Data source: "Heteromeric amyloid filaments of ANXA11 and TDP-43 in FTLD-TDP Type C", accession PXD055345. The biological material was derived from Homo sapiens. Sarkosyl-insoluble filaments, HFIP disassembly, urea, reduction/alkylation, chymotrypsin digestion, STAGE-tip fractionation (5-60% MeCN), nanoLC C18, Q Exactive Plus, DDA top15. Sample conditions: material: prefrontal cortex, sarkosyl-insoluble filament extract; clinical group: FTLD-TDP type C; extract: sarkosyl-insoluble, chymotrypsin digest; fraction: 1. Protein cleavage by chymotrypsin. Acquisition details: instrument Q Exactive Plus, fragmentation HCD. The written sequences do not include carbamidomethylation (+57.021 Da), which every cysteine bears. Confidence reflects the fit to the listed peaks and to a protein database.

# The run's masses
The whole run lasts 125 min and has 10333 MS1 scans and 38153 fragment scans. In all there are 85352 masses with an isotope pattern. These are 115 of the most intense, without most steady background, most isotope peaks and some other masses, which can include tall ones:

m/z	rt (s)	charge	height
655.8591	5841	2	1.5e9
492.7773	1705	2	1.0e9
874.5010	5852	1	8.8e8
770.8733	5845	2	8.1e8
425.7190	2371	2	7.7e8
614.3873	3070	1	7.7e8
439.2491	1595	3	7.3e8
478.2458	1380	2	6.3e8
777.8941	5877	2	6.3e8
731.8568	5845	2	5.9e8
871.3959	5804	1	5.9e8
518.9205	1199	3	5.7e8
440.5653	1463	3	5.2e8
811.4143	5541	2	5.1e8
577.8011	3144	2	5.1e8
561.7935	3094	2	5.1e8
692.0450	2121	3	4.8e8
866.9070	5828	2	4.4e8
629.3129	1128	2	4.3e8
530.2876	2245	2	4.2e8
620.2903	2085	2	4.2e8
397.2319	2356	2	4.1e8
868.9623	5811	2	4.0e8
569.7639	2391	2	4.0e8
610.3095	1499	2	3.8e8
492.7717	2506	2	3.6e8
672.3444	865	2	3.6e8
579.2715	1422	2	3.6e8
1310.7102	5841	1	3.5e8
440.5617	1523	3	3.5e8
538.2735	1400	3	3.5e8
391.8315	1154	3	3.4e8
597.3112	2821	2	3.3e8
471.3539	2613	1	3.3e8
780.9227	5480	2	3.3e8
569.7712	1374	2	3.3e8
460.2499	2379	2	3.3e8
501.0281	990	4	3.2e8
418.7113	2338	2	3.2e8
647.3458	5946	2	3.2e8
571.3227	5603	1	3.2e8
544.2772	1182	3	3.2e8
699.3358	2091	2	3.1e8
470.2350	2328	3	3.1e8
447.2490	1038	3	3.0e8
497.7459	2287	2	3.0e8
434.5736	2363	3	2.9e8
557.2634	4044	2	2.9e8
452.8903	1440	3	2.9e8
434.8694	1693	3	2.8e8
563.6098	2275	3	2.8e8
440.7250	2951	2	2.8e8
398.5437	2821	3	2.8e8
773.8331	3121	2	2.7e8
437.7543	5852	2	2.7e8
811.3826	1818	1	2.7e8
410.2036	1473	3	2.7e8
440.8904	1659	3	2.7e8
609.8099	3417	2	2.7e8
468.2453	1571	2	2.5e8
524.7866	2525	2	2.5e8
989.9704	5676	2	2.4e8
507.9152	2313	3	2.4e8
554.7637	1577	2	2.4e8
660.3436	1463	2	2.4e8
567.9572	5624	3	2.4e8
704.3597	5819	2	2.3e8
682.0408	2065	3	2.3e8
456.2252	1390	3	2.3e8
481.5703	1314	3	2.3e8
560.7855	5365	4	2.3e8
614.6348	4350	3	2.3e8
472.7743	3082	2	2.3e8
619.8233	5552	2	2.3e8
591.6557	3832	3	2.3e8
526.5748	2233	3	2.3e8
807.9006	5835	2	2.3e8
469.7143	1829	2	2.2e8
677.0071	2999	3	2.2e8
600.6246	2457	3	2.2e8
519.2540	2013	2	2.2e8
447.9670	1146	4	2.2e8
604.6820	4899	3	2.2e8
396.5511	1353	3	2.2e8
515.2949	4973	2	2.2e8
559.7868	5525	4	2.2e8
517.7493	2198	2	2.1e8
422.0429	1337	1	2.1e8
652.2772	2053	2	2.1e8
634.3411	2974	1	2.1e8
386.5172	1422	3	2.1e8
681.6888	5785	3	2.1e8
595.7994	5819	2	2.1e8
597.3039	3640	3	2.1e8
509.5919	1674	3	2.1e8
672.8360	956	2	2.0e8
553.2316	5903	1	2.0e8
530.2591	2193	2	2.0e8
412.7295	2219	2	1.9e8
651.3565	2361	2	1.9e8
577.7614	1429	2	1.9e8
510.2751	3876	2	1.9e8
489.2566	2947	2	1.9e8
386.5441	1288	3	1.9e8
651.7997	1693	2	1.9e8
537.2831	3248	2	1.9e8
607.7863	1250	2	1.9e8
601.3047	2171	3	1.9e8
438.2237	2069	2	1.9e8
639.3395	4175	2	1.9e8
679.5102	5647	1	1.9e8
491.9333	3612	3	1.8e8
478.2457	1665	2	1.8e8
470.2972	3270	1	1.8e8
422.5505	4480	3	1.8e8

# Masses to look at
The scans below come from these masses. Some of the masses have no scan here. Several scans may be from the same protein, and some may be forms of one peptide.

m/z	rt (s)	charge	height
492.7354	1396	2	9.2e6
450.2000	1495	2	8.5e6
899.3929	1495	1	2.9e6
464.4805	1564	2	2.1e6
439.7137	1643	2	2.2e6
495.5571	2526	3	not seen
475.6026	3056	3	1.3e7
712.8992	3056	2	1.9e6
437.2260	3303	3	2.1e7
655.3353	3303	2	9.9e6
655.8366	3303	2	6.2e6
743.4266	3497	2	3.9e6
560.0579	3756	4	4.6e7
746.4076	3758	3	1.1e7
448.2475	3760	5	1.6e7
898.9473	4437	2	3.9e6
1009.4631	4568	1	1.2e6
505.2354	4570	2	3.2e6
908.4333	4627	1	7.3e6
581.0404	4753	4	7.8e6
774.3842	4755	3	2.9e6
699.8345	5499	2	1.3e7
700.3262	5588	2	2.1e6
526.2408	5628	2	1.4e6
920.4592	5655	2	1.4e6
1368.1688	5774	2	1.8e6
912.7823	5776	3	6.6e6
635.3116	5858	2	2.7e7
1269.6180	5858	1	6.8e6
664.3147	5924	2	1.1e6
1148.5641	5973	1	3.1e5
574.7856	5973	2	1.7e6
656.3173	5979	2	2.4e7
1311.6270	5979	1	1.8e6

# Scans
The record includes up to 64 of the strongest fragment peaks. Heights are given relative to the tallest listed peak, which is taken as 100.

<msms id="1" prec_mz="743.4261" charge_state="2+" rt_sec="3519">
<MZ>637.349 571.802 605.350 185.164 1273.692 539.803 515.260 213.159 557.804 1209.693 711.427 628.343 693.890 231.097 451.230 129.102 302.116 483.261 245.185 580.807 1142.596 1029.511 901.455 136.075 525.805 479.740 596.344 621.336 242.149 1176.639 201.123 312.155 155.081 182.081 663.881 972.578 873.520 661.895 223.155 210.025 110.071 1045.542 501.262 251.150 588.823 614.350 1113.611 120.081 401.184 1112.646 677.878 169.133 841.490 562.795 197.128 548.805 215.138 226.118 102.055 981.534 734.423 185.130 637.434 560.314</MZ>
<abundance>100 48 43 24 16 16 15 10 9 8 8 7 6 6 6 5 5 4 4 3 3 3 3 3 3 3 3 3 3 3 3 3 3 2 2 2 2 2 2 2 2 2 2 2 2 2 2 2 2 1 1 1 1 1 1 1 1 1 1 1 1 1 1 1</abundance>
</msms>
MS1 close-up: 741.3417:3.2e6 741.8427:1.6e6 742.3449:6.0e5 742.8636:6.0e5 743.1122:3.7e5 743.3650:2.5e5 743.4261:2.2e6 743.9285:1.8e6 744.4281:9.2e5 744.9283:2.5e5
Fragment annotation: [(102.055, "immonium E"), (155.081, "internal-PG"), (185.130, "internal-AI"), (185.164, "a2"), (213.159, "b2"), (242.149, "internal-GAI"), (245.185, "y2"), (302.116, "internal-PGM(ox)"), (401.184, "internal-PGM(ox)V"), (560.314, "y10^2+"), (588.823, "y11^2+"), (605.350, "y12-64^2+"), (621.336, "b12^2+"), (628.343, "y12-18^2+"), (637.349, "y12^2+"), (661.895, "y13-64^2+"), (677.878, "b13^2+"), (693.890, "y13^2+"), (711.427, "precursor-64^2+"), (734.423, "precursor-18^2+"), (873.520, "y8"), (972.578, "y9"), (1112.646, "y11-64"), (1113.611, "b10"), (1176.639, "y11"), (1209.693, "y12-64"), (1273.692, "y12")]
Sequence: VLPGM(ox)VERSKGAIL - very strong
Source protein: Very-long-chain 3-oxoacyl-CoA reductase (HSD17B12, Q53GQ0)

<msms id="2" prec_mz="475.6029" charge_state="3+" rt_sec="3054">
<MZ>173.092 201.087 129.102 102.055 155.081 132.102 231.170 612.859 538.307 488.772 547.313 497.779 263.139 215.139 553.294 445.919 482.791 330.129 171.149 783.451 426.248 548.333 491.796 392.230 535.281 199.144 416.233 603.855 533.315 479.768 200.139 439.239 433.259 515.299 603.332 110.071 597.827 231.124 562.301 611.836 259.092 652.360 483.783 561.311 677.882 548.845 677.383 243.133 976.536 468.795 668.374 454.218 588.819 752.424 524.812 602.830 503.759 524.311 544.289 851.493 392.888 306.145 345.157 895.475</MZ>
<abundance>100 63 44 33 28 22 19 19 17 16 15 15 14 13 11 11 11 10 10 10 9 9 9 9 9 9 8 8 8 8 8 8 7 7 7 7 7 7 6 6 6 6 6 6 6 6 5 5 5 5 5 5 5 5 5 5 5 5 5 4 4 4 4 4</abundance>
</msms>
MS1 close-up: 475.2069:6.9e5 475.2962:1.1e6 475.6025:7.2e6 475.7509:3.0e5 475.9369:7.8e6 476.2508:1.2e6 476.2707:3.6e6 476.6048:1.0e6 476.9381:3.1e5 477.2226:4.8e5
Fragment annotation: [(102.055, "immonium E"), (110.071, "immonium H"), (132.102, "y1"), (171.149, "internal-VV-28"), (173.092, "a2"), (199.144, "internal-VV"), (200.139, "internal-AK"), (201.087, "b2"), (215.139, "internal-EL-28"), (231.170, "y2"), (243.133, "internal-EL"), (259.092, "internal-EE"), (330.129, "b3"), (392.230, "y7^2+"), (416.233, "internal-GMKV"), (491.796, "y9^2+"), (603.855, "y11-18^2+"), (612.859, "y11^2+"), (668.374, "y12-18^2+"), (677.383, "y12^2+"), (677.882, "y12^2+ isotope"), (783.451, "y7")]
Sequence: AEELAKHGMKVVL - very strong
Source protein: Very-long-chain 3-oxoacyl-CoA reductase (HSD17B12, Q53GQ0)

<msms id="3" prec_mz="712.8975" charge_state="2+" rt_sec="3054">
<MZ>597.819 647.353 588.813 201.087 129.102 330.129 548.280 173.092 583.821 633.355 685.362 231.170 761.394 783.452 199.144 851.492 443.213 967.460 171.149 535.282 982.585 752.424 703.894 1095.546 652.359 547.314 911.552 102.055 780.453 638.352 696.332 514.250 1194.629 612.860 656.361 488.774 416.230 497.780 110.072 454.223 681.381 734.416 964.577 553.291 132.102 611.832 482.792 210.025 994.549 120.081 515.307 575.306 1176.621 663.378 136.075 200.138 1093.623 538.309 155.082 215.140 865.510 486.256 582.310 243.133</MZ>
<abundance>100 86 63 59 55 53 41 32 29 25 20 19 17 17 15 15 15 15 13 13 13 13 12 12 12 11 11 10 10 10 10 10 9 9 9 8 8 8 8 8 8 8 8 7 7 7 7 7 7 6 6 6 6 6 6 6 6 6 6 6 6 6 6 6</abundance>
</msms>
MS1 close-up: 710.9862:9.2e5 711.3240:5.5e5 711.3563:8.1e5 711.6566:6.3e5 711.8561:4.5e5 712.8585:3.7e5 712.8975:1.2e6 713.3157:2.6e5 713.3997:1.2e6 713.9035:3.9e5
Same neutral mass as scan 2, at another charge and at about the same time. Recurring here: scan 2's b2, b3, y1, y2, y7 and y11^2+.
Fragment annotation: [(102.055, "immonium E"), (110.072, "immonium H"), (132.102, "y1"), (171.149, "internal-VV-28"), (173.092, "a2"), (199.144, "internal-VV"), (200.138, "internal-AK"), (201.087, "b2"), (215.140, "internal-EL-28"), (231.170, "y2"), (243.133, "internal-EL"), (330.129, "b3"), (416.230, "internal-GMKV"), (443.213, "b4"), (454.223, "internal-KHGM"), (486.256, "a5"), (514.250, "b5"), (548.280, "b10^2+"), (588.813, "b11-18^2+"), (597.819, "b11^2+"), (612.860, "y11^2+"), (638.352, "b12-18^2+"), (647.353, "b12^2+"), (703.894, "precursor-18^2+"), (761.394, "b7-18"), (783.452, "y7"), (911.552, "y8"), (967.460, "b9"), (982.585, "y9"), (1176.621, "b11-18"), (1194.629, "b11")]
Sequence: AEELAKHGMKVVL - very strong
Source protein: Very-long-chain 3-oxoacyl-CoA reductase (HSD17B12, Q53GQ0)

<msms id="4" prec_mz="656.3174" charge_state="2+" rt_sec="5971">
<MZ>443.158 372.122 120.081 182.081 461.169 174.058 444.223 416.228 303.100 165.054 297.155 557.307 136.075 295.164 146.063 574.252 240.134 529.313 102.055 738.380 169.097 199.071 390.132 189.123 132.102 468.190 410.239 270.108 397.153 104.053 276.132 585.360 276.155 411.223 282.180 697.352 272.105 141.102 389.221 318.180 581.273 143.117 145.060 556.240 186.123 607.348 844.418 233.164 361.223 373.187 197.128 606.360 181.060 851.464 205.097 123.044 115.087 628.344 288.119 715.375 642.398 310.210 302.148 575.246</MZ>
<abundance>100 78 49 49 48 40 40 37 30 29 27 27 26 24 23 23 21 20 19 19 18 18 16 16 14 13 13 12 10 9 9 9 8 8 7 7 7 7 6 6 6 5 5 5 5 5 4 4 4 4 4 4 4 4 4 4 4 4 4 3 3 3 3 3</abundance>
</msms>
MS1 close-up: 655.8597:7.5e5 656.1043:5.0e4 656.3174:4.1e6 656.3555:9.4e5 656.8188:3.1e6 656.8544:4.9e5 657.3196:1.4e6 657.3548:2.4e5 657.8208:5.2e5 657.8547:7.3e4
Fragment annotation: [(102.055, "immonium E"), (104.053, "immonium M"), (120.081, "immonium F"), (136.075, "immonium Y"), (141.102, "internal-PA-28"), (146.063, "a1"), (169.097, "internal-PA"), (174.058, "b1"), (182.081, "y1"), (205.097, "internal-GF"), (240.134, "internal-PAA"), (270.108, "internal-ESA-18"), (276.132, "internal-AGF"), (282.180, "internal-ALP"), (288.119, "internal-ESA"), (295.164, "y2"), (297.155, "internal-PAAG"), (303.100, "b2"), (318.180, "internal-GFL"), (372.122, "b3-18"), (390.132, "b3"), (443.158, "b4-18"), (444.223, "internal-PAAGF"), (461.169, "b4"), (556.240, "b5-18"), (557.307, "internal-PAAGFL"), (574.252, "b5"), (738.380, "y7"), (851.464, "y8")]
Sequence: (ac)-MESALPAAGFLY - very strong
Source protein: Very-long-chain 3-oxoacyl-CoA reductase (HSD17B12, Q53GQ0)

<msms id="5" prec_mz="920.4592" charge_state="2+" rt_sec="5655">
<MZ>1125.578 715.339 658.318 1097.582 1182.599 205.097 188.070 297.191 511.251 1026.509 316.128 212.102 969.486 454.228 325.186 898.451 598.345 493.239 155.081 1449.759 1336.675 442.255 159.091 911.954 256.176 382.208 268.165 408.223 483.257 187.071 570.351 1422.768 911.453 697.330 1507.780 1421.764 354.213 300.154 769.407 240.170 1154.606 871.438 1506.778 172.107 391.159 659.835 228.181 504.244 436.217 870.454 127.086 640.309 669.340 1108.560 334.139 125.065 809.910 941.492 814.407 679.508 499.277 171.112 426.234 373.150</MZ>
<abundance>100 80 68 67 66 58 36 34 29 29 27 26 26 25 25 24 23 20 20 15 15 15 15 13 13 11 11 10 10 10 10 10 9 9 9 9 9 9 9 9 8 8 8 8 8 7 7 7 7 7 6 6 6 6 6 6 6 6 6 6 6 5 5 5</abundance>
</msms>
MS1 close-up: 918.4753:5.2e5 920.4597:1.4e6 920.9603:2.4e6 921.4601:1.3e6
Fragment annotation: [(127.086, "internal-GP-28"), (155.081, "internal-GP"), (159.091, "immonium W"), (171.112, "internal-GL"), (187.071, "internal-GE"), (205.097, "y1"), (212.102, "internal-GPG"), (228.181, "a2"), (256.176, "b2"), (268.165, "internal-PGL"), (300.154, "internal-LGE"), (316.128, "y2-18"), (325.186, "internal-GPGL"), (334.139, "y2"), (373.150, "y3-18"), (391.159, "y3"), (442.255, "b3"), (454.228, "internal-PGLGE"), (499.277, "b4"), (504.244, "y4"), (570.351, "a5"), (598.345, "b5"), (640.309, "y6-18"), (658.318, "y6"), (659.835, "b14-18^2+"), (697.330, "y7-18"), (715.339, "y7"), (769.407, "b7"), (814.407, "y8"), (870.454, "a8"), (898.451, "b8"), (911.453, "precursor-18^2+"), (911.954, "precursor-18^2+ isotope"), (941.492, "a9"), (969.486, "b9"), (1026.509, "b10"), (1097.582, "a11"), (1108.560, "b11-17"), (1125.578, "b11"), (1154.606, "a12"), (1182.599, "b12"), (1336.675, "b14"), (1421.764, "a15"), (1422.768, "a15 isotope"), (1449.759, "b15"), (1506.778, "b16"), (1507.780, "b16 isotope")]
Sequence: RVWGVGNEAGVGPGLGEW - very strong
Source protein: Very-long-chain 3-oxoacyl-CoA reductase (HSD17B12, Q53GQ0)

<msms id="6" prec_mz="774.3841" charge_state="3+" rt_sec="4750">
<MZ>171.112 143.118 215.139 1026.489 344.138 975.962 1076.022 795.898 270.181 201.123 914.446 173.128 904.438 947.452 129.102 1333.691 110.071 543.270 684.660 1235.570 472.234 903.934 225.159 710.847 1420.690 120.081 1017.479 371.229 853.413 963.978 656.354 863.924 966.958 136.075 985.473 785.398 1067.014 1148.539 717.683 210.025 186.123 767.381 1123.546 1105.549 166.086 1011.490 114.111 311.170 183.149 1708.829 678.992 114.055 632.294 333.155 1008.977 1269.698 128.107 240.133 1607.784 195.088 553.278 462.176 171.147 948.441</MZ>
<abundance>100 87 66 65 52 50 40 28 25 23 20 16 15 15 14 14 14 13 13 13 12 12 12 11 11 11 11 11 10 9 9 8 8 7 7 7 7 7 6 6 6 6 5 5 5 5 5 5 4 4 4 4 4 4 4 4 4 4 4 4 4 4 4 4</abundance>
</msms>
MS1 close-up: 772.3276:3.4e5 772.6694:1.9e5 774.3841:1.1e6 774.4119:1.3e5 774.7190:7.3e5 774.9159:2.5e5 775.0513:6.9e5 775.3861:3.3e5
Fragment annotation: [(110.071, "immonium H"), (136.075, "immonium Y"), (143.118, "a2"), (171.112, "b2"), (173.128, "internal-VT-28"), (186.123, "internal-GK"), (195.088, "internal-HG"), (201.123, "internal-VT"), (270.181, "b3"), (344.138, "y3"), (371.229, "b4"), (472.234, "y4"), (543.270, "y5"), (656.354, "y6"), (684.660, "y20^3+"), (710.847, "y13^2+"), (717.683, "y21^3+"), (785.398, "y7"), (795.898, "y15^2+"), (853.413, "y16^2+"), (903.934, "y17^2+"), (904.438, "y17^2+ isotope"), (914.446, "y8"), (947.452, "y18^2+"), (966.958, "y19-18^2+"), (975.962, "y19^2+"), (985.473, "y9"), (1017.479, "y20-18^2+"), (1026.489, "y20^2+"), (1067.014, "y21-18^2+"), (1076.022, "y21^2+"), (1148.539, "y10"), (1235.570, "y11"), (1420.690, "y13")]
Sequence: AVVTGSTDGIGKSYAEELAKHGM - very strong
Source protein: Very-long-chain 3-oxoacyl-CoA reductase (HSD17B12, Q53GQ0)

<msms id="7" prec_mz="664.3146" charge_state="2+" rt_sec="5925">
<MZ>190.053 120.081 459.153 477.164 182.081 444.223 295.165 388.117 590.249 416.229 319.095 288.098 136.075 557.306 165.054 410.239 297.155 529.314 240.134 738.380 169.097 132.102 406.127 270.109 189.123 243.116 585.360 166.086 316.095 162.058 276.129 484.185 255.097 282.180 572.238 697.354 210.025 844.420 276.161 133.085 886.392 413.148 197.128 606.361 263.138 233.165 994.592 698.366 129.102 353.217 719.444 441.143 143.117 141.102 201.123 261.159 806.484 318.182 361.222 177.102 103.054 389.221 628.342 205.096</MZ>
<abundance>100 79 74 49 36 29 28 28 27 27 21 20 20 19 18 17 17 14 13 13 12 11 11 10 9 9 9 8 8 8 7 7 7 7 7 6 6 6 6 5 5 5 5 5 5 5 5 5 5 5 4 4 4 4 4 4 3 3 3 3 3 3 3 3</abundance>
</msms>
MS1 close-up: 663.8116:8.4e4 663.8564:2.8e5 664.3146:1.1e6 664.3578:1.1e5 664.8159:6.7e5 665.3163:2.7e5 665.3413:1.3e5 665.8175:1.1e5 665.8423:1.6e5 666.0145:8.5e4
Compared with scan 4, this peptide measures about 15.99 Da heavier. Recurring here: scan 4's y1, y2 and y7. Moved by the same mass: that scan's b1 to 190.053, b2 to 319.095, b3 to 406.127, b4 to 477.164, b5 to 590.249.
Fragment annotation: [(120.081, "immonium F"), (136.075, "immonium Y"), (141.102, "internal-PA-28"), (162.058, "a1"), (169.097, "internal-PA"), (177.102, "internal-GF-28"), (182.081, "y1"), (190.053, "b1"), (205.096, "internal-GF"), (233.165, "internal-FL-28"), (240.134, "internal-PAA"), (255.097, "b2-64"), (261.159, "internal-FL"), (282.180, "internal-ALP"), (295.165, "y2"), (297.155, "internal-PAAG"), (318.182, "internal-GFL"), (319.095, "b2"), (353.217, "internal-ALPA"), (388.117, "b3-18"), (389.221, "internal-AGFL"), (406.127, "b3"), (444.223, "internal-PAAGF"), (459.153, "b4-18"), (477.164, "b4"), (557.306, "internal-PAAGFL"), (572.238, "b5-18"), (590.249, "b5"), (738.380, "y7"), (886.392, "b9")]
Sequence: (ac)-M(ox)ESALPAAGFLY - very strong
Source protein: Very-long-chain 3-oxoacyl-CoA reductase (HSD17B12, Q53GQ0)

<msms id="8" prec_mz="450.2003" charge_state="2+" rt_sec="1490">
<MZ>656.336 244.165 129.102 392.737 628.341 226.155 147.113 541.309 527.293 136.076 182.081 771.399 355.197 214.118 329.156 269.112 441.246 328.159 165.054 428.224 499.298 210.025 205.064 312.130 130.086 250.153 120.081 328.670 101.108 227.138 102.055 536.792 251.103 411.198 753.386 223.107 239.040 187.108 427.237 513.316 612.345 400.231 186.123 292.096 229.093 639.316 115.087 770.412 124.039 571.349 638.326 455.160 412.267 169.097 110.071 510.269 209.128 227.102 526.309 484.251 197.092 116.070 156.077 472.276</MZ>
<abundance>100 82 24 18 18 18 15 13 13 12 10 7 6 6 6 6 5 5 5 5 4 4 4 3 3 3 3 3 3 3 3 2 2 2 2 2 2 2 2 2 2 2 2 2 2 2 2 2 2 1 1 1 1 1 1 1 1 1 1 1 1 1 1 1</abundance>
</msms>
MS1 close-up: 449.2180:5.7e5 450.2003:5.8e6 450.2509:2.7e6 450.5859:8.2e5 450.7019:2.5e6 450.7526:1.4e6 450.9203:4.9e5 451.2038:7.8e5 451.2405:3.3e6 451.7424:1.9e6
Fragment annotation: [(136.076, "immonium Y"), (182.081, "y1"), (186.123, "a2"), (197.092, "b2-17"), (214.118, "b2"), (251.103, "y2-18"), (269.112, "y2"), (328.159, "b3"), (455.160, "y4-18"), (484.251, "b5")]
Sequence: VNNVGM(ox)SY - strong
Source protein: Very-long-chain 3-oxoacyl-CoA reductase (HSD17B12, Q53GQ0)

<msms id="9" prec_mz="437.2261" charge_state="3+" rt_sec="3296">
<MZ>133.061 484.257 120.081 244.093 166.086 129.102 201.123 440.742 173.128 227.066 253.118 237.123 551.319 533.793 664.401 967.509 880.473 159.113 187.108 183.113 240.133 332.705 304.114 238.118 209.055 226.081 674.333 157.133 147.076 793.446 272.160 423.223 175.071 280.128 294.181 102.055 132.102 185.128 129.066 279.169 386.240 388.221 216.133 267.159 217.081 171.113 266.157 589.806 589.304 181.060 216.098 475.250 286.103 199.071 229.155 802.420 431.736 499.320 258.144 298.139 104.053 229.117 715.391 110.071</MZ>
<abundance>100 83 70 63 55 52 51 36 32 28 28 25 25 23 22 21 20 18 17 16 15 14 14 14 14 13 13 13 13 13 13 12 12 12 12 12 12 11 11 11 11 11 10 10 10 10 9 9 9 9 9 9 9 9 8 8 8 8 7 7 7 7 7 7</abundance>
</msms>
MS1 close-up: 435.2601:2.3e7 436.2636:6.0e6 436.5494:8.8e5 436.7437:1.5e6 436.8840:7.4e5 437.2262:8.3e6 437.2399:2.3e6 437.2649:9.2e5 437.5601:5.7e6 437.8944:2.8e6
Fragment annotation: [(102.055, "immonium E"), (120.081, "immonium F"), (147.076, "internal-SS-28"), (159.113, "internal-VS-28"), (166.086, "y1"), (175.071, "internal-SS"), (187.108, "internal-VS"), (199.071, "internal-SE-18"), (216.098, "a2"), (217.081, "internal-SE"), (226.081, "b2-18"), (227.066, "b2-17"), (240.133, "internal-KE-18"), (244.093, "b2"), (258.144, "internal-KE"), (267.159, "y4-18^2+"), (286.103, "internal-SSE-18"), (294.181, "y2"), (304.114, "internal-SSE"), (332.705, "y5^2+"), (386.240, "internal-KEK"), (388.221, "y6-18^2+"), (423.223, "y3"), (431.736, "y7-18^2+"), (440.742, "y7^2+"), (475.250, "y8-18^2+"), (484.257, "y8^2+"), (499.320, "internal-IKEK"), (533.793, "y9^2+"), (551.319, "y4"), (589.304, "y10-17^2+"), (589.806, "y10-17^2+ isotope"), (664.401, "y5"), (793.446, "y6"), (880.473, "y7"), (967.509, "y8")]
Sequence: DQVSSEIKEKF - very strong
Source protein: Very-long-chain 3-oxoacyl-CoA reductase (HSD17B12, Q53GQ0)

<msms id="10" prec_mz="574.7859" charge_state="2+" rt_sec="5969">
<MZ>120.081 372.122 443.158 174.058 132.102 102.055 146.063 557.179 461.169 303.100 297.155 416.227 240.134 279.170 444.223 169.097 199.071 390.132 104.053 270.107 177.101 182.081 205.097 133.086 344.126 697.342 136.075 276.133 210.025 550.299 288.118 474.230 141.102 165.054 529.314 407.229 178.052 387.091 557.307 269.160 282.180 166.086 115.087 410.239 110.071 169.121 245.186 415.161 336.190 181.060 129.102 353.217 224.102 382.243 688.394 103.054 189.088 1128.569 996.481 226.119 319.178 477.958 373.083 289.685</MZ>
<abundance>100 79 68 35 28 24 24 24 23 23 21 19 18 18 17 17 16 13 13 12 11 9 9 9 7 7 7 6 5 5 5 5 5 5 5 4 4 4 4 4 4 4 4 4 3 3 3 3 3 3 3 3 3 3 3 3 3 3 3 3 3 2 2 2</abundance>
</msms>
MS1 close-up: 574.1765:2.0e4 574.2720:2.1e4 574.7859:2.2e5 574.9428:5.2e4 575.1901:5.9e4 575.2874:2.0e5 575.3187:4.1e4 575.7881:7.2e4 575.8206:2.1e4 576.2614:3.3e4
Against scan 4, this peptide measures about 163.06 Da lighter. Shared peaks include scan 4's b1, b2, b3 and b4. Shifted by that mass: that scan's y2 to 132.102 (y1 here), y8 to 688.394 (y7 here).
Fragment annotation: [(102.055, "immonium E"), (104.053, "immonium M"), (120.081, "immonium F"), (132.102, "y1"), (141.102, "internal-PA-28"), (146.063, "a1"), (169.097, "internal-PA"), (174.058, "b1"), (177.101, "internal-GF-28"), (205.097, "internal-GF"), (240.134, "internal-PAA"), (270.107, "internal-ESA-18"), (276.133, "internal-AGF"), (279.170, "y2"), (282.180, "internal-ALP"), (288.118, "internal-ESA"), (297.155, "internal-PAAG"), (303.100, "b2"), (336.190, "y3"), (353.217, "internal-ALPA"), (372.122, "b3-18"), (390.132, "b3"), (407.229, "y4"), (443.158, "b4-18"), (444.223, "internal-PAAGF"), (461.169, "b4"), (688.394, "y7")]
Sequence: (ac)-MESALPAAGFL - very strong
Source protein: Very-long-chain 3-oxoacyl-CoA reductase (HSD17B12, Q53GQ0)

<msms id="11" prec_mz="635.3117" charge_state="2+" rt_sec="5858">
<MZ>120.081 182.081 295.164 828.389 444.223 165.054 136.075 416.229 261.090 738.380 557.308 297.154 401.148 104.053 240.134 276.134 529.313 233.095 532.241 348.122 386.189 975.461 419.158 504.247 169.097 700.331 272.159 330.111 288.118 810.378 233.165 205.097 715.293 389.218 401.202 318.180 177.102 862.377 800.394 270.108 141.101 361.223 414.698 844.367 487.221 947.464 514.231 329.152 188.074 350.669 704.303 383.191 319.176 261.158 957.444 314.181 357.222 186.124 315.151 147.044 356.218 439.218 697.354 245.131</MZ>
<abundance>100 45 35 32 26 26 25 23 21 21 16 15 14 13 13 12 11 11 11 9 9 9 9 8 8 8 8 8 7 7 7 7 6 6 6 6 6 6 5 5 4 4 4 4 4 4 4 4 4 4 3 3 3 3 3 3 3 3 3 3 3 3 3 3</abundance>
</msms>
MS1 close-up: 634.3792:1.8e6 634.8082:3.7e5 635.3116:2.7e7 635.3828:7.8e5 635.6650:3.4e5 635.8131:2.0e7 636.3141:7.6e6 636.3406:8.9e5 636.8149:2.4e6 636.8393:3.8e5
Compared with scan 4, this peptide measures about 42.01 Da lighter. Shared peaks include that scan's y1, y2 and y7. Moved by the same mass: that scan's b2 to 261.090, b3 to 348.122, b4 to 419.158, b5 to 532.241.
Fragment annotation: [(104.053, "immonium M"), (120.081, "immonium F"), (136.075, "immonium Y"), (141.101, "internal-PA-28"), (169.097, "internal-PA"), (177.102, "internal-GF-28"), (182.081, "y1"), (205.097, "internal-GF"), (233.095, "a2"), (233.165, "internal-FL-28"), (240.134, "internal-PAA"), (261.090, "b2"), (261.158, "internal-FL"), (270.108, "internal-ESA-18"), (272.159, "internal-SAL"), (276.134, "internal-AGF"), (288.118, "internal-ESA"), (295.164, "y2"), (297.154, "internal-PAAG"), (318.180, "internal-GFL"), (330.111, "b3-18"), (348.122, "b3"), (389.218, "internal-AGFL"), (401.148, "b4-18"), (401.202, "internal-ESAL"), (419.158, "b4"), (444.223, "internal-PAAGF"), (504.247, "a5"), (514.231, "b5-18"), (532.241, "b5"), (557.308, "internal-PAAGFL"), (700.331, "b7"), (738.380, "y7"), (800.394, "a9"), (810.378, "b9-18"), (828.389, "b9"), (947.464, "a10"), (957.444, "b10-18"), (975.461, "b10")]
Sequence: MESALPAAGFLY - very strong
Source protein: Very-long-chain 3-oxoacyl-CoA reductase (HSD17B12, Q53GQ0)

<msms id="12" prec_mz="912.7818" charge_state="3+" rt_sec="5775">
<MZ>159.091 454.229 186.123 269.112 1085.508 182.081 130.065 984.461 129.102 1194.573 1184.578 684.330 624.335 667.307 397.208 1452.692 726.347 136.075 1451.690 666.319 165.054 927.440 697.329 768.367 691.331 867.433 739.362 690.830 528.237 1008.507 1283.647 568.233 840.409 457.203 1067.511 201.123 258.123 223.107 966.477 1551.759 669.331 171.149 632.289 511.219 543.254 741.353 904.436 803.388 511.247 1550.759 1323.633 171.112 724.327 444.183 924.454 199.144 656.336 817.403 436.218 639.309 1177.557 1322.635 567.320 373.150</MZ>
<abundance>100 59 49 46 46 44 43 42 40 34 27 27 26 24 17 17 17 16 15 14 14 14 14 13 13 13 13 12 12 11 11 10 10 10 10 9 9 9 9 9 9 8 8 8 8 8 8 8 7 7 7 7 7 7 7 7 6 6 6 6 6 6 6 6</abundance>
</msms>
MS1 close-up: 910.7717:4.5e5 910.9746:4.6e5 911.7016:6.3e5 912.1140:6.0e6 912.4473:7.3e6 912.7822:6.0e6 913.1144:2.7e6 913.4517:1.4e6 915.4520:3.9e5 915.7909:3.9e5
Fragment annotation: [(129.102, "a2"), (136.075, "immonium Y"), (159.091, "immonium W"), (171.112, "internal-GL"), (171.149, "internal-VV-28"), (182.081, "y1"), (186.123, "a3"), (199.144, "internal-VV"), (201.123, "internal-VT"), (258.123, "internal-WA"), (269.112, "y2"), (373.150, "internal-GEW"), (397.208, "y3"), (436.218, "y4-18"), (444.183, "internal-GEWA"), (454.229, "y4"), (457.203, "b5"), (511.219, "b6-17"), (528.237, "b6"), (543.254, "y11^2+"), (568.233, "b7-17"), (624.335, "y6"), (656.336, "a8"), (666.319, "b8-18"), (667.307, "b8-17"), (669.331, "y14-17^2+"), (684.330, "b8"), (724.327, "b9-17"), (739.362, "y7"), (741.353, "b9"), (840.409, "y8"), (927.440, "y9"), (984.461, "y10"), (1008.507, "b12"), (1085.508, "y11"), (1177.557, "b14-17"), (1184.578, "y12"), (1194.573, "b14"), (1283.647, "y13"), (1451.690, "b16"), (1452.692, "b16 isotope"), (1550.759, "b17"), (1551.759, "b17 isotope")]
Sequence: GVGNEAGVGPGLGEWAVVTGSTDGIGKSY selected as M+2 - very strong
Source protein: Very-long-chain 3-oxoacyl-CoA reductase (HSD17B12, Q53GQ0)

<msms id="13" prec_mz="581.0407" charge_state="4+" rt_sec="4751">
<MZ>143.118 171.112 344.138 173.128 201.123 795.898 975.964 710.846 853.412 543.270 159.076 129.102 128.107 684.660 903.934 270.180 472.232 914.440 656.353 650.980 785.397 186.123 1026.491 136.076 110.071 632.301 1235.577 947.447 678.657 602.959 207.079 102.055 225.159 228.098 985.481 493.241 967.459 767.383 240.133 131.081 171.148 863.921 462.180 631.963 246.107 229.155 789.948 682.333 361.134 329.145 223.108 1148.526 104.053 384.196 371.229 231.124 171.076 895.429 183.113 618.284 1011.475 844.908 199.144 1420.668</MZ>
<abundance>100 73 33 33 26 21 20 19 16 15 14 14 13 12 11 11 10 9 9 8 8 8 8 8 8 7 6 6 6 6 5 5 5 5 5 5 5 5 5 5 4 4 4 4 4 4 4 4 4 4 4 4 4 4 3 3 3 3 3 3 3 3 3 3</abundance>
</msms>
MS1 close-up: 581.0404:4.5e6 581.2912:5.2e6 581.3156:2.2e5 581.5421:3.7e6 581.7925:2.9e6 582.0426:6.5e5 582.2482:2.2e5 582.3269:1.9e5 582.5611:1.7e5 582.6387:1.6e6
Same neutral mass as scan 6, in a different charge state and at about the same time. Recurring here: that scan's y13^2+, y15^2+, y16^2+, y17^2+, y18^2+, y19^2+, y20^2+ and y20^3+.
Fragment annotation: [(102.055, "immonium E"), (104.053, "immonium M"), (110.071, "immonium H"), (131.081, "internal-TG-28"), (136.076, "immonium Y"), (143.118, "a2"), (159.076, "internal-TG"), (171.112, "b2"), (171.148, "internal-VV-28"), (173.128, "internal-VT-28"), (183.113, "internal-VT-18"), (186.123, "internal-GK"), (199.144, "internal-VV"), (201.123, "internal-VT"), (207.079, "y2"), (228.098, "internal-TGS-18"), (246.107, "internal-TGS"), (270.180, "b3"), (344.138, "y3"), (361.134, "internal-GSTD"), (371.229, "b4"), (384.196, "y7-18^2+"), (472.232, "y4"), (493.241, "y9^2+"), (543.270, "y5"), (602.959, "y17^3+"), (618.284, "y11^2+"), (631.963, "y18^3+"), (632.301, "y18^3+ isotope"), (650.980, "y19^3+"), (656.353, "y6"), (682.333, "y12^2+"), (684.660, "y20^3+"), (710.846, "y13^2+"), (767.383, "y14^2+"), (785.397, "y7"), (795.898, "y15^2+"), (844.908, "y16-17^2+"), (853.412, "y16^2+"), (895.429, "y17-17^2+"), (903.934, "y17^2+"), (914.440, "y8"), (947.447, "y18^2+"), (967.459, "y9-18"), (975.964, "y19^2+"), (985.481, "y9"), (1026.491, "y20^2+"), (1148.526, "y10"), (1235.577, "y11"), (1420.668, "y13")]
Sequence: AVVTGSTDGIGKSYAEELAKHGM - very strong
Source protein: Very-long-chain 3-oxoacyl-CoA reductase (HSD17B12, Q53GQ0)

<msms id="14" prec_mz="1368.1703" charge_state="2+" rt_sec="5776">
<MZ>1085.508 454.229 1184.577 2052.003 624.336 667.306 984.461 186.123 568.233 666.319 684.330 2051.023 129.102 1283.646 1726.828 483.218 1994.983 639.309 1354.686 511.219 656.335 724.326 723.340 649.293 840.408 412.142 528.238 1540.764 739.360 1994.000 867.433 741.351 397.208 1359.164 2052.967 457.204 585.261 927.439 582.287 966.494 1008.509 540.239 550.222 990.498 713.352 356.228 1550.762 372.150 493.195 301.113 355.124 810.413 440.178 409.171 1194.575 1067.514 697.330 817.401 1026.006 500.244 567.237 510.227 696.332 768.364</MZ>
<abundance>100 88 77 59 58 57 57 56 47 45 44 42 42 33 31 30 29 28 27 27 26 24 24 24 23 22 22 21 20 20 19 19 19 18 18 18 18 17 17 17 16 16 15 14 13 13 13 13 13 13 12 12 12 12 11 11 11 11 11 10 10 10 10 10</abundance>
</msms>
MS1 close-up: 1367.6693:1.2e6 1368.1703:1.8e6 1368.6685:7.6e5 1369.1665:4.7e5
Fragment annotation: [(129.102, "a2"), (186.123, "a3"), (301.113, "internal-GNE"), (356.228, "internal-GIGK"), (372.150, "internal-GNEA"), (397.208, "y3"), (440.178, "b5-17"), (454.229, "y4"), (457.204, "b5"), (500.244, "a6"), (510.227, "b6-18"), (511.219, "b6-17"), (528.238, "b6"), (568.233, "b7-17"), (585.261, "b7"), (624.336, "y6"), (656.335, "a8"), (666.319, "b8-18"), (667.306, "b8-17"), (684.330, "b8"), (713.352, "a9"), (723.340, "b9-18"), (724.326, "b9-17"), (739.360, "y7"), (741.351, "b9"), (840.408, "y8"), (927.439, "y9"), (984.461, "y10"), (990.498, "b12-18"), (1008.509, "b12"), (1026.006, "y21^2+"), (1085.508, "y11"), (1184.577, "y12"), (1194.575, "b14"), (1283.646, "y13"), (1354.686, "y14"), (1359.164, "precursor-17^2+"), (1540.764, "y15"), (1550.762, "b17"), (1726.828, "y17"), (1994.000, "y20"), (2051.023, "y21")]
Sequence: GVGNEAGVGPGLGEWAVVTGSTDGIGKSY selected as M+1 - very strong
Source protein: Very-long-chain 3-oxoacyl-CoA reductase (HSD17B12, Q53GQ0)

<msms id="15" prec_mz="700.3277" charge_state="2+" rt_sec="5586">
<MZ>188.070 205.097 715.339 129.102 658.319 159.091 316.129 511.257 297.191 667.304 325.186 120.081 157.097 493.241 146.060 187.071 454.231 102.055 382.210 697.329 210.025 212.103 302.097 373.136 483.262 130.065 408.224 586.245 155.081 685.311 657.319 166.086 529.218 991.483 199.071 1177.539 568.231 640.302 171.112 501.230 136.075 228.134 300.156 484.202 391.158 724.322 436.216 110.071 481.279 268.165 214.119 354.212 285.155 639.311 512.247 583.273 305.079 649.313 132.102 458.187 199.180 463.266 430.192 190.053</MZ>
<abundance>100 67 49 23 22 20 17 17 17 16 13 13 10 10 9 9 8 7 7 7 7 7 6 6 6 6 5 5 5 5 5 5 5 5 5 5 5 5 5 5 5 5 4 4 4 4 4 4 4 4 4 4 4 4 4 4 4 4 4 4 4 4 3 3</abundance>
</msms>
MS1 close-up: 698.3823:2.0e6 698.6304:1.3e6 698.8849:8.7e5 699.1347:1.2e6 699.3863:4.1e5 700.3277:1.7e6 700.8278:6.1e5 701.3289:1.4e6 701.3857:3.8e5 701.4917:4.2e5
Compared with scan 5, this peptide measures about 440.26 Da lighter. Recurring here: that scan's y1, y3, y6 and y7. Moved by the same mass: that scan's b8 to 458.187 (b5 here), b9 to 529.218 (b6 here), b10 to 586.245 (b7 here), b11 to 685.311 (b8 here).
Fragment annotation: [(102.055, "immonium E"), (129.102, "a2"), (155.081, "internal-GP"), (157.097, "b2"), (159.091, "immonium W"), (171.112, "internal-GL"), (187.071, "internal-GE"), (205.097, "y1"), (212.103, "internal-GPG"), (214.119, "b3"), (228.134, "internal-AGV"), (268.165, "internal-PGL"), (285.155, "internal-AGVG"), (300.156, "internal-LGE"), (302.097, "internal-GN(deam)E"), (316.129, "y2-18"), (325.186, "internal-GPGL"), (373.136, "internal-GN(deam)EA"), (391.158, "y3"), (430.192, "a5"), (454.231, "internal-PGLGE"), (458.187, "b5"), (501.230, "a6"), (529.218, "b6"), (568.231, "b7-18"), (586.245, "b7"), (640.302, "y6-18"), (657.319, "a8"), (658.319, "y6"), (667.304, "b8-18"), (685.311, "b8"), (697.329, "y7-18"), (715.339, "y7"), (724.322, "b9-18"), (991.483, "b12-18"), (1177.539, "b14-18")]
Sequence: GVGN(deam)EAGVGPGLGEW - strong
Source protein: Very-long-chain 3-oxoacyl-CoA reductase (HSD17B12, Q53GQ0)

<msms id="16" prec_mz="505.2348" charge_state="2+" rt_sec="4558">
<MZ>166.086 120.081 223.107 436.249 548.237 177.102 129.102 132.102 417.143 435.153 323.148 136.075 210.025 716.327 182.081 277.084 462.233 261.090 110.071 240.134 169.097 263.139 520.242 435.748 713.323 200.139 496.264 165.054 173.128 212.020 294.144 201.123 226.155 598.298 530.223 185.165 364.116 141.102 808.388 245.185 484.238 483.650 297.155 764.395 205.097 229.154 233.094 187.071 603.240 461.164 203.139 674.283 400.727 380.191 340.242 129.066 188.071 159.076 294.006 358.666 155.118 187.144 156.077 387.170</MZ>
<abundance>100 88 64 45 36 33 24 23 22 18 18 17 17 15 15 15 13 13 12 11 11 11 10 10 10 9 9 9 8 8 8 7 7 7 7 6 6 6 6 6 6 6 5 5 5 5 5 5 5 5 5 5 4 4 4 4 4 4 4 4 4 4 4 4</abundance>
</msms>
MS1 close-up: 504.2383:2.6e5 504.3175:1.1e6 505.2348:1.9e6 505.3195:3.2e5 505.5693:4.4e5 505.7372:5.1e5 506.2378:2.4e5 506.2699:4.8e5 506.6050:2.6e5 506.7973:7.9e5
Fragment annotation: [(120.081, "immonium F"), (129.066, "internal-AG"), (141.102, "internal-PA-28"), (159.076, "internal-SA"), (166.086, "y1"), (169.097, "internal-PA"), (205.097, "y2-18"), (223.107, "y2"), (240.134, "internal-PAA"), (277.084, "b2"), (294.144, "y3"), (297.155, "internal-PAAG"), (364.116, "b3"), (417.143, "b4-18"), (435.153, "b4"), (462.233, "y5"), (484.238, "b5-64"), (520.242, "a5"), (530.223, "b5-18"), (548.237, "b5"), (716.327, "b7")]
Sequence: M(ox)ESALPAAGF - very strong
Source protein: Very-long-chain 3-oxoacyl-CoA reductase (HSD17B12, Q53GQ0)

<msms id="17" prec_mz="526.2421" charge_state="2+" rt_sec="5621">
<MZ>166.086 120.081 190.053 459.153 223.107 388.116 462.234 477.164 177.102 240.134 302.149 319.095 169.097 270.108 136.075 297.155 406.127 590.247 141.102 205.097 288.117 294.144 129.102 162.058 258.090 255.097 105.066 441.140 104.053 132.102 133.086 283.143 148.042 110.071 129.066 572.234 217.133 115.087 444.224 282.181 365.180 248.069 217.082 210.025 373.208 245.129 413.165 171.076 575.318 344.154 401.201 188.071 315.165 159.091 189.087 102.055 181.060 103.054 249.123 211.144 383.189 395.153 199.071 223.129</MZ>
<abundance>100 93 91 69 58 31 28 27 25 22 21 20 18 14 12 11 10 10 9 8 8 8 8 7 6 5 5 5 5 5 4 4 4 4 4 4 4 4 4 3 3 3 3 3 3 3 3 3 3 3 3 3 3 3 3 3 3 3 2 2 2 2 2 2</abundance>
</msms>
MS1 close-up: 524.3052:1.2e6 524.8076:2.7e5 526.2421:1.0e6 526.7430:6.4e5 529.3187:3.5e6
Compared with scan 16, the neutral mass is about 42.01 Da heavier. Shared peaks include scan 16's y1, y2, y3 and y5. Shifted by that mass: scan 16's b2 to 319.095, b3 to 406.127, b4 to 477.164, b5 to 590.247.
Fragment annotation: [(102.055, "immonium E"), (104.053, "immonium M"), (120.081, "immonium F"), (129.066, "internal-AG"), (141.102, "internal-PA-28"), (162.058, "a1"), (166.086, "y1"), (169.097, "internal-PA"), (189.087, "internal-ES-28"), (190.053, "b1"), (199.071, "internal-ES-18"), (205.097, "y2-18"), (211.144, "internal-LP"), (217.082, "internal-ES"), (223.107, "y2"), (240.134, "internal-PAA"), (255.097, "b2-64"), (270.108, "internal-ESA-18"), (282.181, "internal-ALP"), (288.117, "internal-ESA"), (294.144, "y3"), (297.155, "internal-PAAG"), (319.095, "b2"), (365.180, "y4"), (388.116, "b3-18"), (401.201, "internal-ESAL"), (406.127, "b3"), (413.165, "b4-64"), (459.153, "b4-18"), (462.234, "y5"), (477.164, "b4"), (572.234, "b5-18"), (575.318, "y6"), (590.247, "b5")]
Sequence: (ac)-M(ox)ESALPAAGF - very strong
Source protein: Very-long-chain 3-oxoacyl-CoA reductase (HSD17B12, Q53GQ0)

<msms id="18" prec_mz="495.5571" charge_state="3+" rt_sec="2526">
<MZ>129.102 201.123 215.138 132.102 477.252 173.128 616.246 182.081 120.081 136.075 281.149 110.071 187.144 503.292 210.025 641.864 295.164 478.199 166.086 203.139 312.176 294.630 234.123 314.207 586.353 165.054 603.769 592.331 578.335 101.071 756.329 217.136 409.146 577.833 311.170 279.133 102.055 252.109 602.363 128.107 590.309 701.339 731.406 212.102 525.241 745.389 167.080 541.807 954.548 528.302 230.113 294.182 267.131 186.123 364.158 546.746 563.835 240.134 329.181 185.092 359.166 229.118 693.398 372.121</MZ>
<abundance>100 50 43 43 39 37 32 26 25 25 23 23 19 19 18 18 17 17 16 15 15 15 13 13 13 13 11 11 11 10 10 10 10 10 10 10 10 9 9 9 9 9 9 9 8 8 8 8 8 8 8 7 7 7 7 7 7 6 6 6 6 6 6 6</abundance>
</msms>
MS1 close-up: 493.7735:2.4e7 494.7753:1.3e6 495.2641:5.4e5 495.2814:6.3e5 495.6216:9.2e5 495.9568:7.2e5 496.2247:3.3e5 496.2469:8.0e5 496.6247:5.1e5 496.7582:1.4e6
Fragment annotation: [(102.055, "immonium E"), (110.071, "immonium H"), (136.075, "immonium Y"), (182.081, "y1"), (279.133, "y2"), (359.166, "b3"), (546.746, "b9^2+"), (603.769, "b10^2+"), (616.246, "b5"), (756.329, "y6")]
Sequence: DSRPCLPEHNPY - very strong
Source protein: A-kinase anchor protein 8 (AKAP8, O43823)

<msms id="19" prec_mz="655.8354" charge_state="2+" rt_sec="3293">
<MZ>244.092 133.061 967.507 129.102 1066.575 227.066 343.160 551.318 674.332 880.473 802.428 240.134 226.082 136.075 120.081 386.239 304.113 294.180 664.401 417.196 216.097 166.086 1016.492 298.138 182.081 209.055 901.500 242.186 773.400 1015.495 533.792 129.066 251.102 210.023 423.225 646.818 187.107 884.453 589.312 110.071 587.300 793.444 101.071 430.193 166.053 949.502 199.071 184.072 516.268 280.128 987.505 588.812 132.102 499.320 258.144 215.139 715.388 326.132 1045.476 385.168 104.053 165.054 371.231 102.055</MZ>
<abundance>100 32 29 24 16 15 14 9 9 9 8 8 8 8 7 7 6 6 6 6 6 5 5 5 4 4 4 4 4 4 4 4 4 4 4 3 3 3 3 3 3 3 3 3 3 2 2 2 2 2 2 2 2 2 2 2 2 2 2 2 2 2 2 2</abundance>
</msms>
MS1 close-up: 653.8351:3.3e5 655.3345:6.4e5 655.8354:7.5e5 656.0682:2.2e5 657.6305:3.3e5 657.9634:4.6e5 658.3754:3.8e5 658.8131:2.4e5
Fragment annotation: [(101.071, "immonium Q"), (102.055, "immonium E"), (120.081, "immonium F"), (166.086, "y1"), (187.107, "internal-VS"), (216.097, "a2"), (226.082, "b2-18"), (227.066, "b2-17"), (240.134, "internal-KE-18"), (242.186, "internal-IK"), (244.092, "b2"), (258.144, "internal-KE"), (294.180, "y2"), (304.113, "internal-SSE"), (326.132, "b3-17"), (343.160, "b3"), (371.231, "internal-EIK"), (386.239, "internal-KEK"), (417.196, "internal-SSEI"), (423.225, "y3"), (430.193, "b4"), (499.320, "internal-IKEK"), (533.792, "y9^2+"), (551.318, "y4"), (588.812, "y10-18^2+"), (589.312, "y10-17^2+"), (646.818, "precursor-17^2+"), (664.401, "y5"), (793.444, "y6"), (880.473, "y7"), (949.502, "y8-18"), (967.507, "y8"), (1016.492, "b9"), (1066.575, "y9")]
Sequence: DQVSSEIKEKF selected as M+1 - very strong
Source protein: Very-long-chain 3-oxoacyl-CoA reductase (HSD17B12, Q53GQ0)

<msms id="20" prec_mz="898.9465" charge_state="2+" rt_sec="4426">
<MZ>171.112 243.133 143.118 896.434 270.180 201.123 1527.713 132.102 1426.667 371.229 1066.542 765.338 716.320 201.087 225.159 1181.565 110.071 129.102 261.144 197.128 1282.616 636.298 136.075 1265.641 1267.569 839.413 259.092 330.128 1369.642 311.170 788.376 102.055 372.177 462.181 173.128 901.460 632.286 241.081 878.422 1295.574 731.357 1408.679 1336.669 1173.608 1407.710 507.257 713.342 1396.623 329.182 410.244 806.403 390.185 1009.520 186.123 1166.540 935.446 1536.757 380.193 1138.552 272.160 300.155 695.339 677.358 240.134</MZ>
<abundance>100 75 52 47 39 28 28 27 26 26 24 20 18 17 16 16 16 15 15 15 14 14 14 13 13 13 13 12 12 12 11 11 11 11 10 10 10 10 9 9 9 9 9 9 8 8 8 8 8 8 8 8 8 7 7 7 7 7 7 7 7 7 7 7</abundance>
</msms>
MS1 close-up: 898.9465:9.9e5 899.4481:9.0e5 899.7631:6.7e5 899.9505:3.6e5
Compared with scan 6, the neutral mass is about 524.25 Da lighter. Shared peaks include that scan's b2, b3 and b4. Shifted by that mass: that scan's y6 to 132.102 (y1 here), y7 to 261.144 (y2 here), y8 to 390.185 (y3 here), y13 to 896.434 (y8 here).
Fragment annotation: [(102.055, "immonium E"), (132.102, "y1"), (136.075, "immonium Y"), (143.118, "a2"), (171.112, "b2"), (173.128, "internal-VT-28"), (186.123, "internal-GK"), (201.087, "internal-AE"), (201.123, "internal-VT"), (241.081, "internal-EE-18"), (243.133, "y2-18"), (259.092, "internal-EE"), (261.144, "y2"), (270.180, "b3"), (330.128, "internal-AEE"), (371.229, "b4"), (372.177, "y3-18"), (390.185, "y3"), (713.342, "b8-18"), (731.357, "b8"), (788.376, "b9"), (839.413, "y7"), (878.422, "y8-18"), (896.434, "y8"), (901.460, "b10"), (1009.520, "y9"), (1066.542, "y10"), (1173.608, "b13"), (1181.565, "y11"), (1282.616, "y12"), (1336.669, "b14"), (1369.642, "y13"), (1407.710, "b15"), (1426.667, "y14"), (1527.713, "y15"), (1536.757, "b16")]
Sequence: AVVTGSTDGIGKSYAEEL - very strong
Source protein: Very-long-chain 3-oxoacyl-CoA reductase (HSD17B12, Q53GQ0)

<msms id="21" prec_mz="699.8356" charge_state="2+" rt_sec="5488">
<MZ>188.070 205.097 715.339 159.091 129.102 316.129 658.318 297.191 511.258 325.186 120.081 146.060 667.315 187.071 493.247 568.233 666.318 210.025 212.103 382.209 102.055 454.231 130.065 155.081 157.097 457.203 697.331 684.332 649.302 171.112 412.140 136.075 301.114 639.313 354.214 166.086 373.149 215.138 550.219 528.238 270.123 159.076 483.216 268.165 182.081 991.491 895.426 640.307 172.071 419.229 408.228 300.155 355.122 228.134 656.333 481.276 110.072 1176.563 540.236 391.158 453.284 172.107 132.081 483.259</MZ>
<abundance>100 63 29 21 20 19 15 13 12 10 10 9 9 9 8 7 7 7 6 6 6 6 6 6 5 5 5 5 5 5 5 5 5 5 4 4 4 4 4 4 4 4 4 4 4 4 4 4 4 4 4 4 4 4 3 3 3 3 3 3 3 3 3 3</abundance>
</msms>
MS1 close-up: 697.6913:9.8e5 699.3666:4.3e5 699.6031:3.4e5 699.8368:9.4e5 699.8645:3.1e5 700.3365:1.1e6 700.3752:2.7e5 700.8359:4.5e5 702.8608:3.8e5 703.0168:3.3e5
Relative to scan 15, this peptide measures about 0.98 Da lighter. Shared peaks include that scan's b2, y1, y3, y6 and y7. Shifted by that mass: that scan's b5 to 457.203, b6 to 528.238, b8 to 684.332.
Fragment annotation: [(102.055, "immonium E"), (129.102, "a2"), (155.081, "internal-GP"), (157.097, "b2"), (159.076, "internal-GE-28"), (159.091, "immonium W"), (171.112, "internal-GL"), (172.071, "internal-GN"), (187.071, "internal-GE"), (205.097, "y1"), (212.103, "internal-GPG"), (228.134, "internal-AGV"), (268.165, "internal-PGL"), (300.155, "internal-LGE"), (301.114, "internal-GNE"), (316.129, "y2-18"), (325.186, "internal-GPGL"), (373.149, "y3-18"), (391.158, "y3"), (454.231, "internal-PGLGE"), (457.203, "b5"), (528.238, "b6"), (568.233, "b7-17"), (640.307, "y6-18"), (656.333, "a8"), (658.318, "y6"), (666.318, "b8-18"), (684.332, "b8"), (697.331, "y7-18"), (715.339, "y7"), (895.426, "b11"), (991.491, "b12-17"), (1176.563, "b14-18")]
Sequence: GVGNEAGVGPGLGEW - very strong
Source protein: Very-long-chain 3-oxoacyl-CoA reductase (HSD17B12, Q53GQ0)

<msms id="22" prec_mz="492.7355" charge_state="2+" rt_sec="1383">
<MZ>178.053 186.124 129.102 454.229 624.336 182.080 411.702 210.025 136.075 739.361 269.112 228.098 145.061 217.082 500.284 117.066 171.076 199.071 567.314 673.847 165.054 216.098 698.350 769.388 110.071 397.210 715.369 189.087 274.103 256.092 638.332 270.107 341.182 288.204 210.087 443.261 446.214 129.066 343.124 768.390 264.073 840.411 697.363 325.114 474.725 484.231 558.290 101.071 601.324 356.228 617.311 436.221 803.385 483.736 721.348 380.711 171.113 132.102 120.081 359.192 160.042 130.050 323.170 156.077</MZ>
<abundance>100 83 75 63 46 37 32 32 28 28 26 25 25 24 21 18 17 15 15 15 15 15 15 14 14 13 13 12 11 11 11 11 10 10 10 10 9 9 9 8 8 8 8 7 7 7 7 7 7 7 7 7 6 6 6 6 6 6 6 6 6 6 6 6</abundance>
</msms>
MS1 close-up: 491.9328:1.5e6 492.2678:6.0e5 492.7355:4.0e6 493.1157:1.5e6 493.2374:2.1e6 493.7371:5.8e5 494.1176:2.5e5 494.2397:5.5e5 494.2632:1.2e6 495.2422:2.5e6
Fragment annotation: [(117.066, "a2"), (136.075, "immonium Y"), (145.061, "b2"), (182.080, "y1"), (228.098, "b3-18"), (256.092, "internal-TDG-18"), (269.112, "y2"), (274.103, "internal-TDG"), (343.124, "b4-18"), (356.228, "internal-GIGK"), (397.210, "y3"), (411.702, "y8-18^2+"), (436.221, "y4-18"), (454.229, "y4"), (483.736, "precursor-18^2+"), (567.314, "y5"), (624.336, "y6"), (698.350, "b8-18"), (721.348, "y7-18"), (739.361, "y7"), (803.385, "b9"), (840.411, "y8")]
Sequence: GSTDGIGKSY - very strong
Source protein: Very-long-chain 3-oxoacyl-CoA reductase (HSD17B12, Q53GQ0)

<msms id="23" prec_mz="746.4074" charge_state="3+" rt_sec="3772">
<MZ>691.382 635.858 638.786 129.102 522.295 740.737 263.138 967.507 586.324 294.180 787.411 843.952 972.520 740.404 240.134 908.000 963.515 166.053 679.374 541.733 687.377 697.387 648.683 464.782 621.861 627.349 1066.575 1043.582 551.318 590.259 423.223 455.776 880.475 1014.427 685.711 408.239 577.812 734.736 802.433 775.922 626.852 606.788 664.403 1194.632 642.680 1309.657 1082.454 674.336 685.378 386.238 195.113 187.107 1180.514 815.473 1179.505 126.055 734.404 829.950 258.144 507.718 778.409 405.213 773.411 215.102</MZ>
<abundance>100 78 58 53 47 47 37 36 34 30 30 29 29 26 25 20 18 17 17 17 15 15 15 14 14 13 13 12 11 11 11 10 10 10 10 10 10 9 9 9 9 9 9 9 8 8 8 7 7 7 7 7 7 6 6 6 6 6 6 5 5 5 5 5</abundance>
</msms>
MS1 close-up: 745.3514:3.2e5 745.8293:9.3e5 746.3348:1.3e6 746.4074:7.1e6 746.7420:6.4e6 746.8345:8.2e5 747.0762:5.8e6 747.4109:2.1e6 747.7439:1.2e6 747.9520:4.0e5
Against scan 9, the neutral mass is about 927.54 Da heavier. Shared peaks include that scan's y2, y3, y4, y5, y7 and y8.
Fragment annotation: [(187.107, "internal-VS"), (240.134, "internal-KE-18"), (258.144, "internal-KE"), (294.180, "y2"), (386.238, "internal-KEK"), (405.213, "y3-18"), (408.239, "b7^2+"), (423.223, "y3"), (455.776, "b8-18^2+"), (464.782, "b8^2+"), (522.295, "b9^2+"), (551.318, "y4"), (577.812, "b10-17^2+"), (586.324, "b10^2+"), (626.852, "b11-18^2+"), (627.349, "b11-17^2+"), (635.858, "b11^2+"), (664.403, "y5"), (679.374, "b12^2+"), (687.377, "b6"), (740.404, "precursor-18^3+"), (740.737, "precursor-17^3+"), (775.922, "y13^2+"), (778.409, "b14-18^2+"), (787.411, "b14^2+"), (815.473, "b7"), (843.952, "b15^2+"), (880.475, "y7"), (908.000, "b16^2+"), (963.515, "b17-18^2+"), (967.507, "y8"), (972.520, "b17^2+"), (1043.582, "b9"), (1066.575, "y9"), (1194.632, "y10"), (1309.657, "y11")]
Sequence: ISRSKDKLDQVSSEIKEKF - very strong
Source protein: Very-long-chain 3-oxoacyl-CoA reductase (HSD17B12, Q53GQ0)

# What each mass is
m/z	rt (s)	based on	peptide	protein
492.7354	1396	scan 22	GSTDGIGKSY	HSD17B12
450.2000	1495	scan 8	VNNVGM(ox)SY	HSD17B12
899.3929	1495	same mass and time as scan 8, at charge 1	VNNVGM(ox)SY	HSD17B12
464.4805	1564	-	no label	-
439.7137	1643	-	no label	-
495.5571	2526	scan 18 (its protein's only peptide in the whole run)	DSRPCLPEHNPY	AKAP8 (rests on one peptide)
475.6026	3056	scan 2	AEELAKHGMKVVL	HSD17B12
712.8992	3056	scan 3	AEELAKHGMKVVL	HSD17B12
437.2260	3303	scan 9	DQVSSEIKEKF	HSD17B12
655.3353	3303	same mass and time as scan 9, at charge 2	DQVSSEIKEKF	HSD17B12
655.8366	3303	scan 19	DQVSSEIKEKF selected as M+1	HSD17B12
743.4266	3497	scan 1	VLPGM(ox)VERSKGAIL	HSD17B12
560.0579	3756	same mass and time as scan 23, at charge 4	ISRSKDKLDQVSSEIKEKF	HSD17B12
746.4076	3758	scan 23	ISRSKDKLDQVSSEIKEKF	HSD17B12
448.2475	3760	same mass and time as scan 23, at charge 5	ISRSKDKLDQVSSEIKEKF	HSD17B12
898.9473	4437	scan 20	AVVTGSTDGIGKSYAEEL	HSD17B12
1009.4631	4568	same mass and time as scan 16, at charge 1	M(ox)ESALPAAGF	HSD17B12
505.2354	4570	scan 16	M(ox)ESALPAAGF	HSD17B12
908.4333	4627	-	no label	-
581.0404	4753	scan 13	AVVTGSTDGIGKSYAEELAKHGM	HSD17B12
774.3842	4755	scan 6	AVVTGSTDGIGKSYAEELAKHGM	HSD17B12
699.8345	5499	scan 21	GVGNEAGVGPGLGEW	HSD17B12
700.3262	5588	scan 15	GVGN(deam)EAGVGPGLGEW	HSD17B12
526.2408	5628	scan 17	(ac)-M(ox)ESALPAAGF	HSD17B12
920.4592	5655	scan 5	RVWGVGNEAGVGPGLGEW	HSD17B12
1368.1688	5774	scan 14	GVGNEAGVGPGLGEWAVVTGSTDGIGKSY selected as M+1	HSD17B12
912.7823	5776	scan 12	GVGNEAGVGPGLGEWAVVTGSTDGIGKSY selected as M+2	HSD17B12
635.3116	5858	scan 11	MESALPAAGFLY	HSD17B12
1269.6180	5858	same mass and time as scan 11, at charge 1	MESALPAAGFLY	HSD17B12
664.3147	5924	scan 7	(ac)-M(ox)ESALPAAGFLY	HSD17B12
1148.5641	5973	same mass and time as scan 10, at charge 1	(ac)-MESALPAAGFL	HSD17B12
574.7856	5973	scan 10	(ac)-MESALPAAGFL	HSD17B12
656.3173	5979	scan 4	(ac)-MESALPAAGFLY	HSD17B12
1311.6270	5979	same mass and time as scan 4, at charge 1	(ac)-MESALPAAGFLY	HSD17B12

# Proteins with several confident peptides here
- Scans 1, 2, 3, 4, 5, 6, 7, 8, 9, 10, 11, 12, 13, 14, 15, 16, 17, 19, 20, 21, 22 and 23: 14 peptides of Very-long-chain 3-oxoacyl-CoA reductase (HSD17B12, Q53GQ0). These scans cover residues 1-12, 35-98, 131-138 and 172-185 of its 312 residues.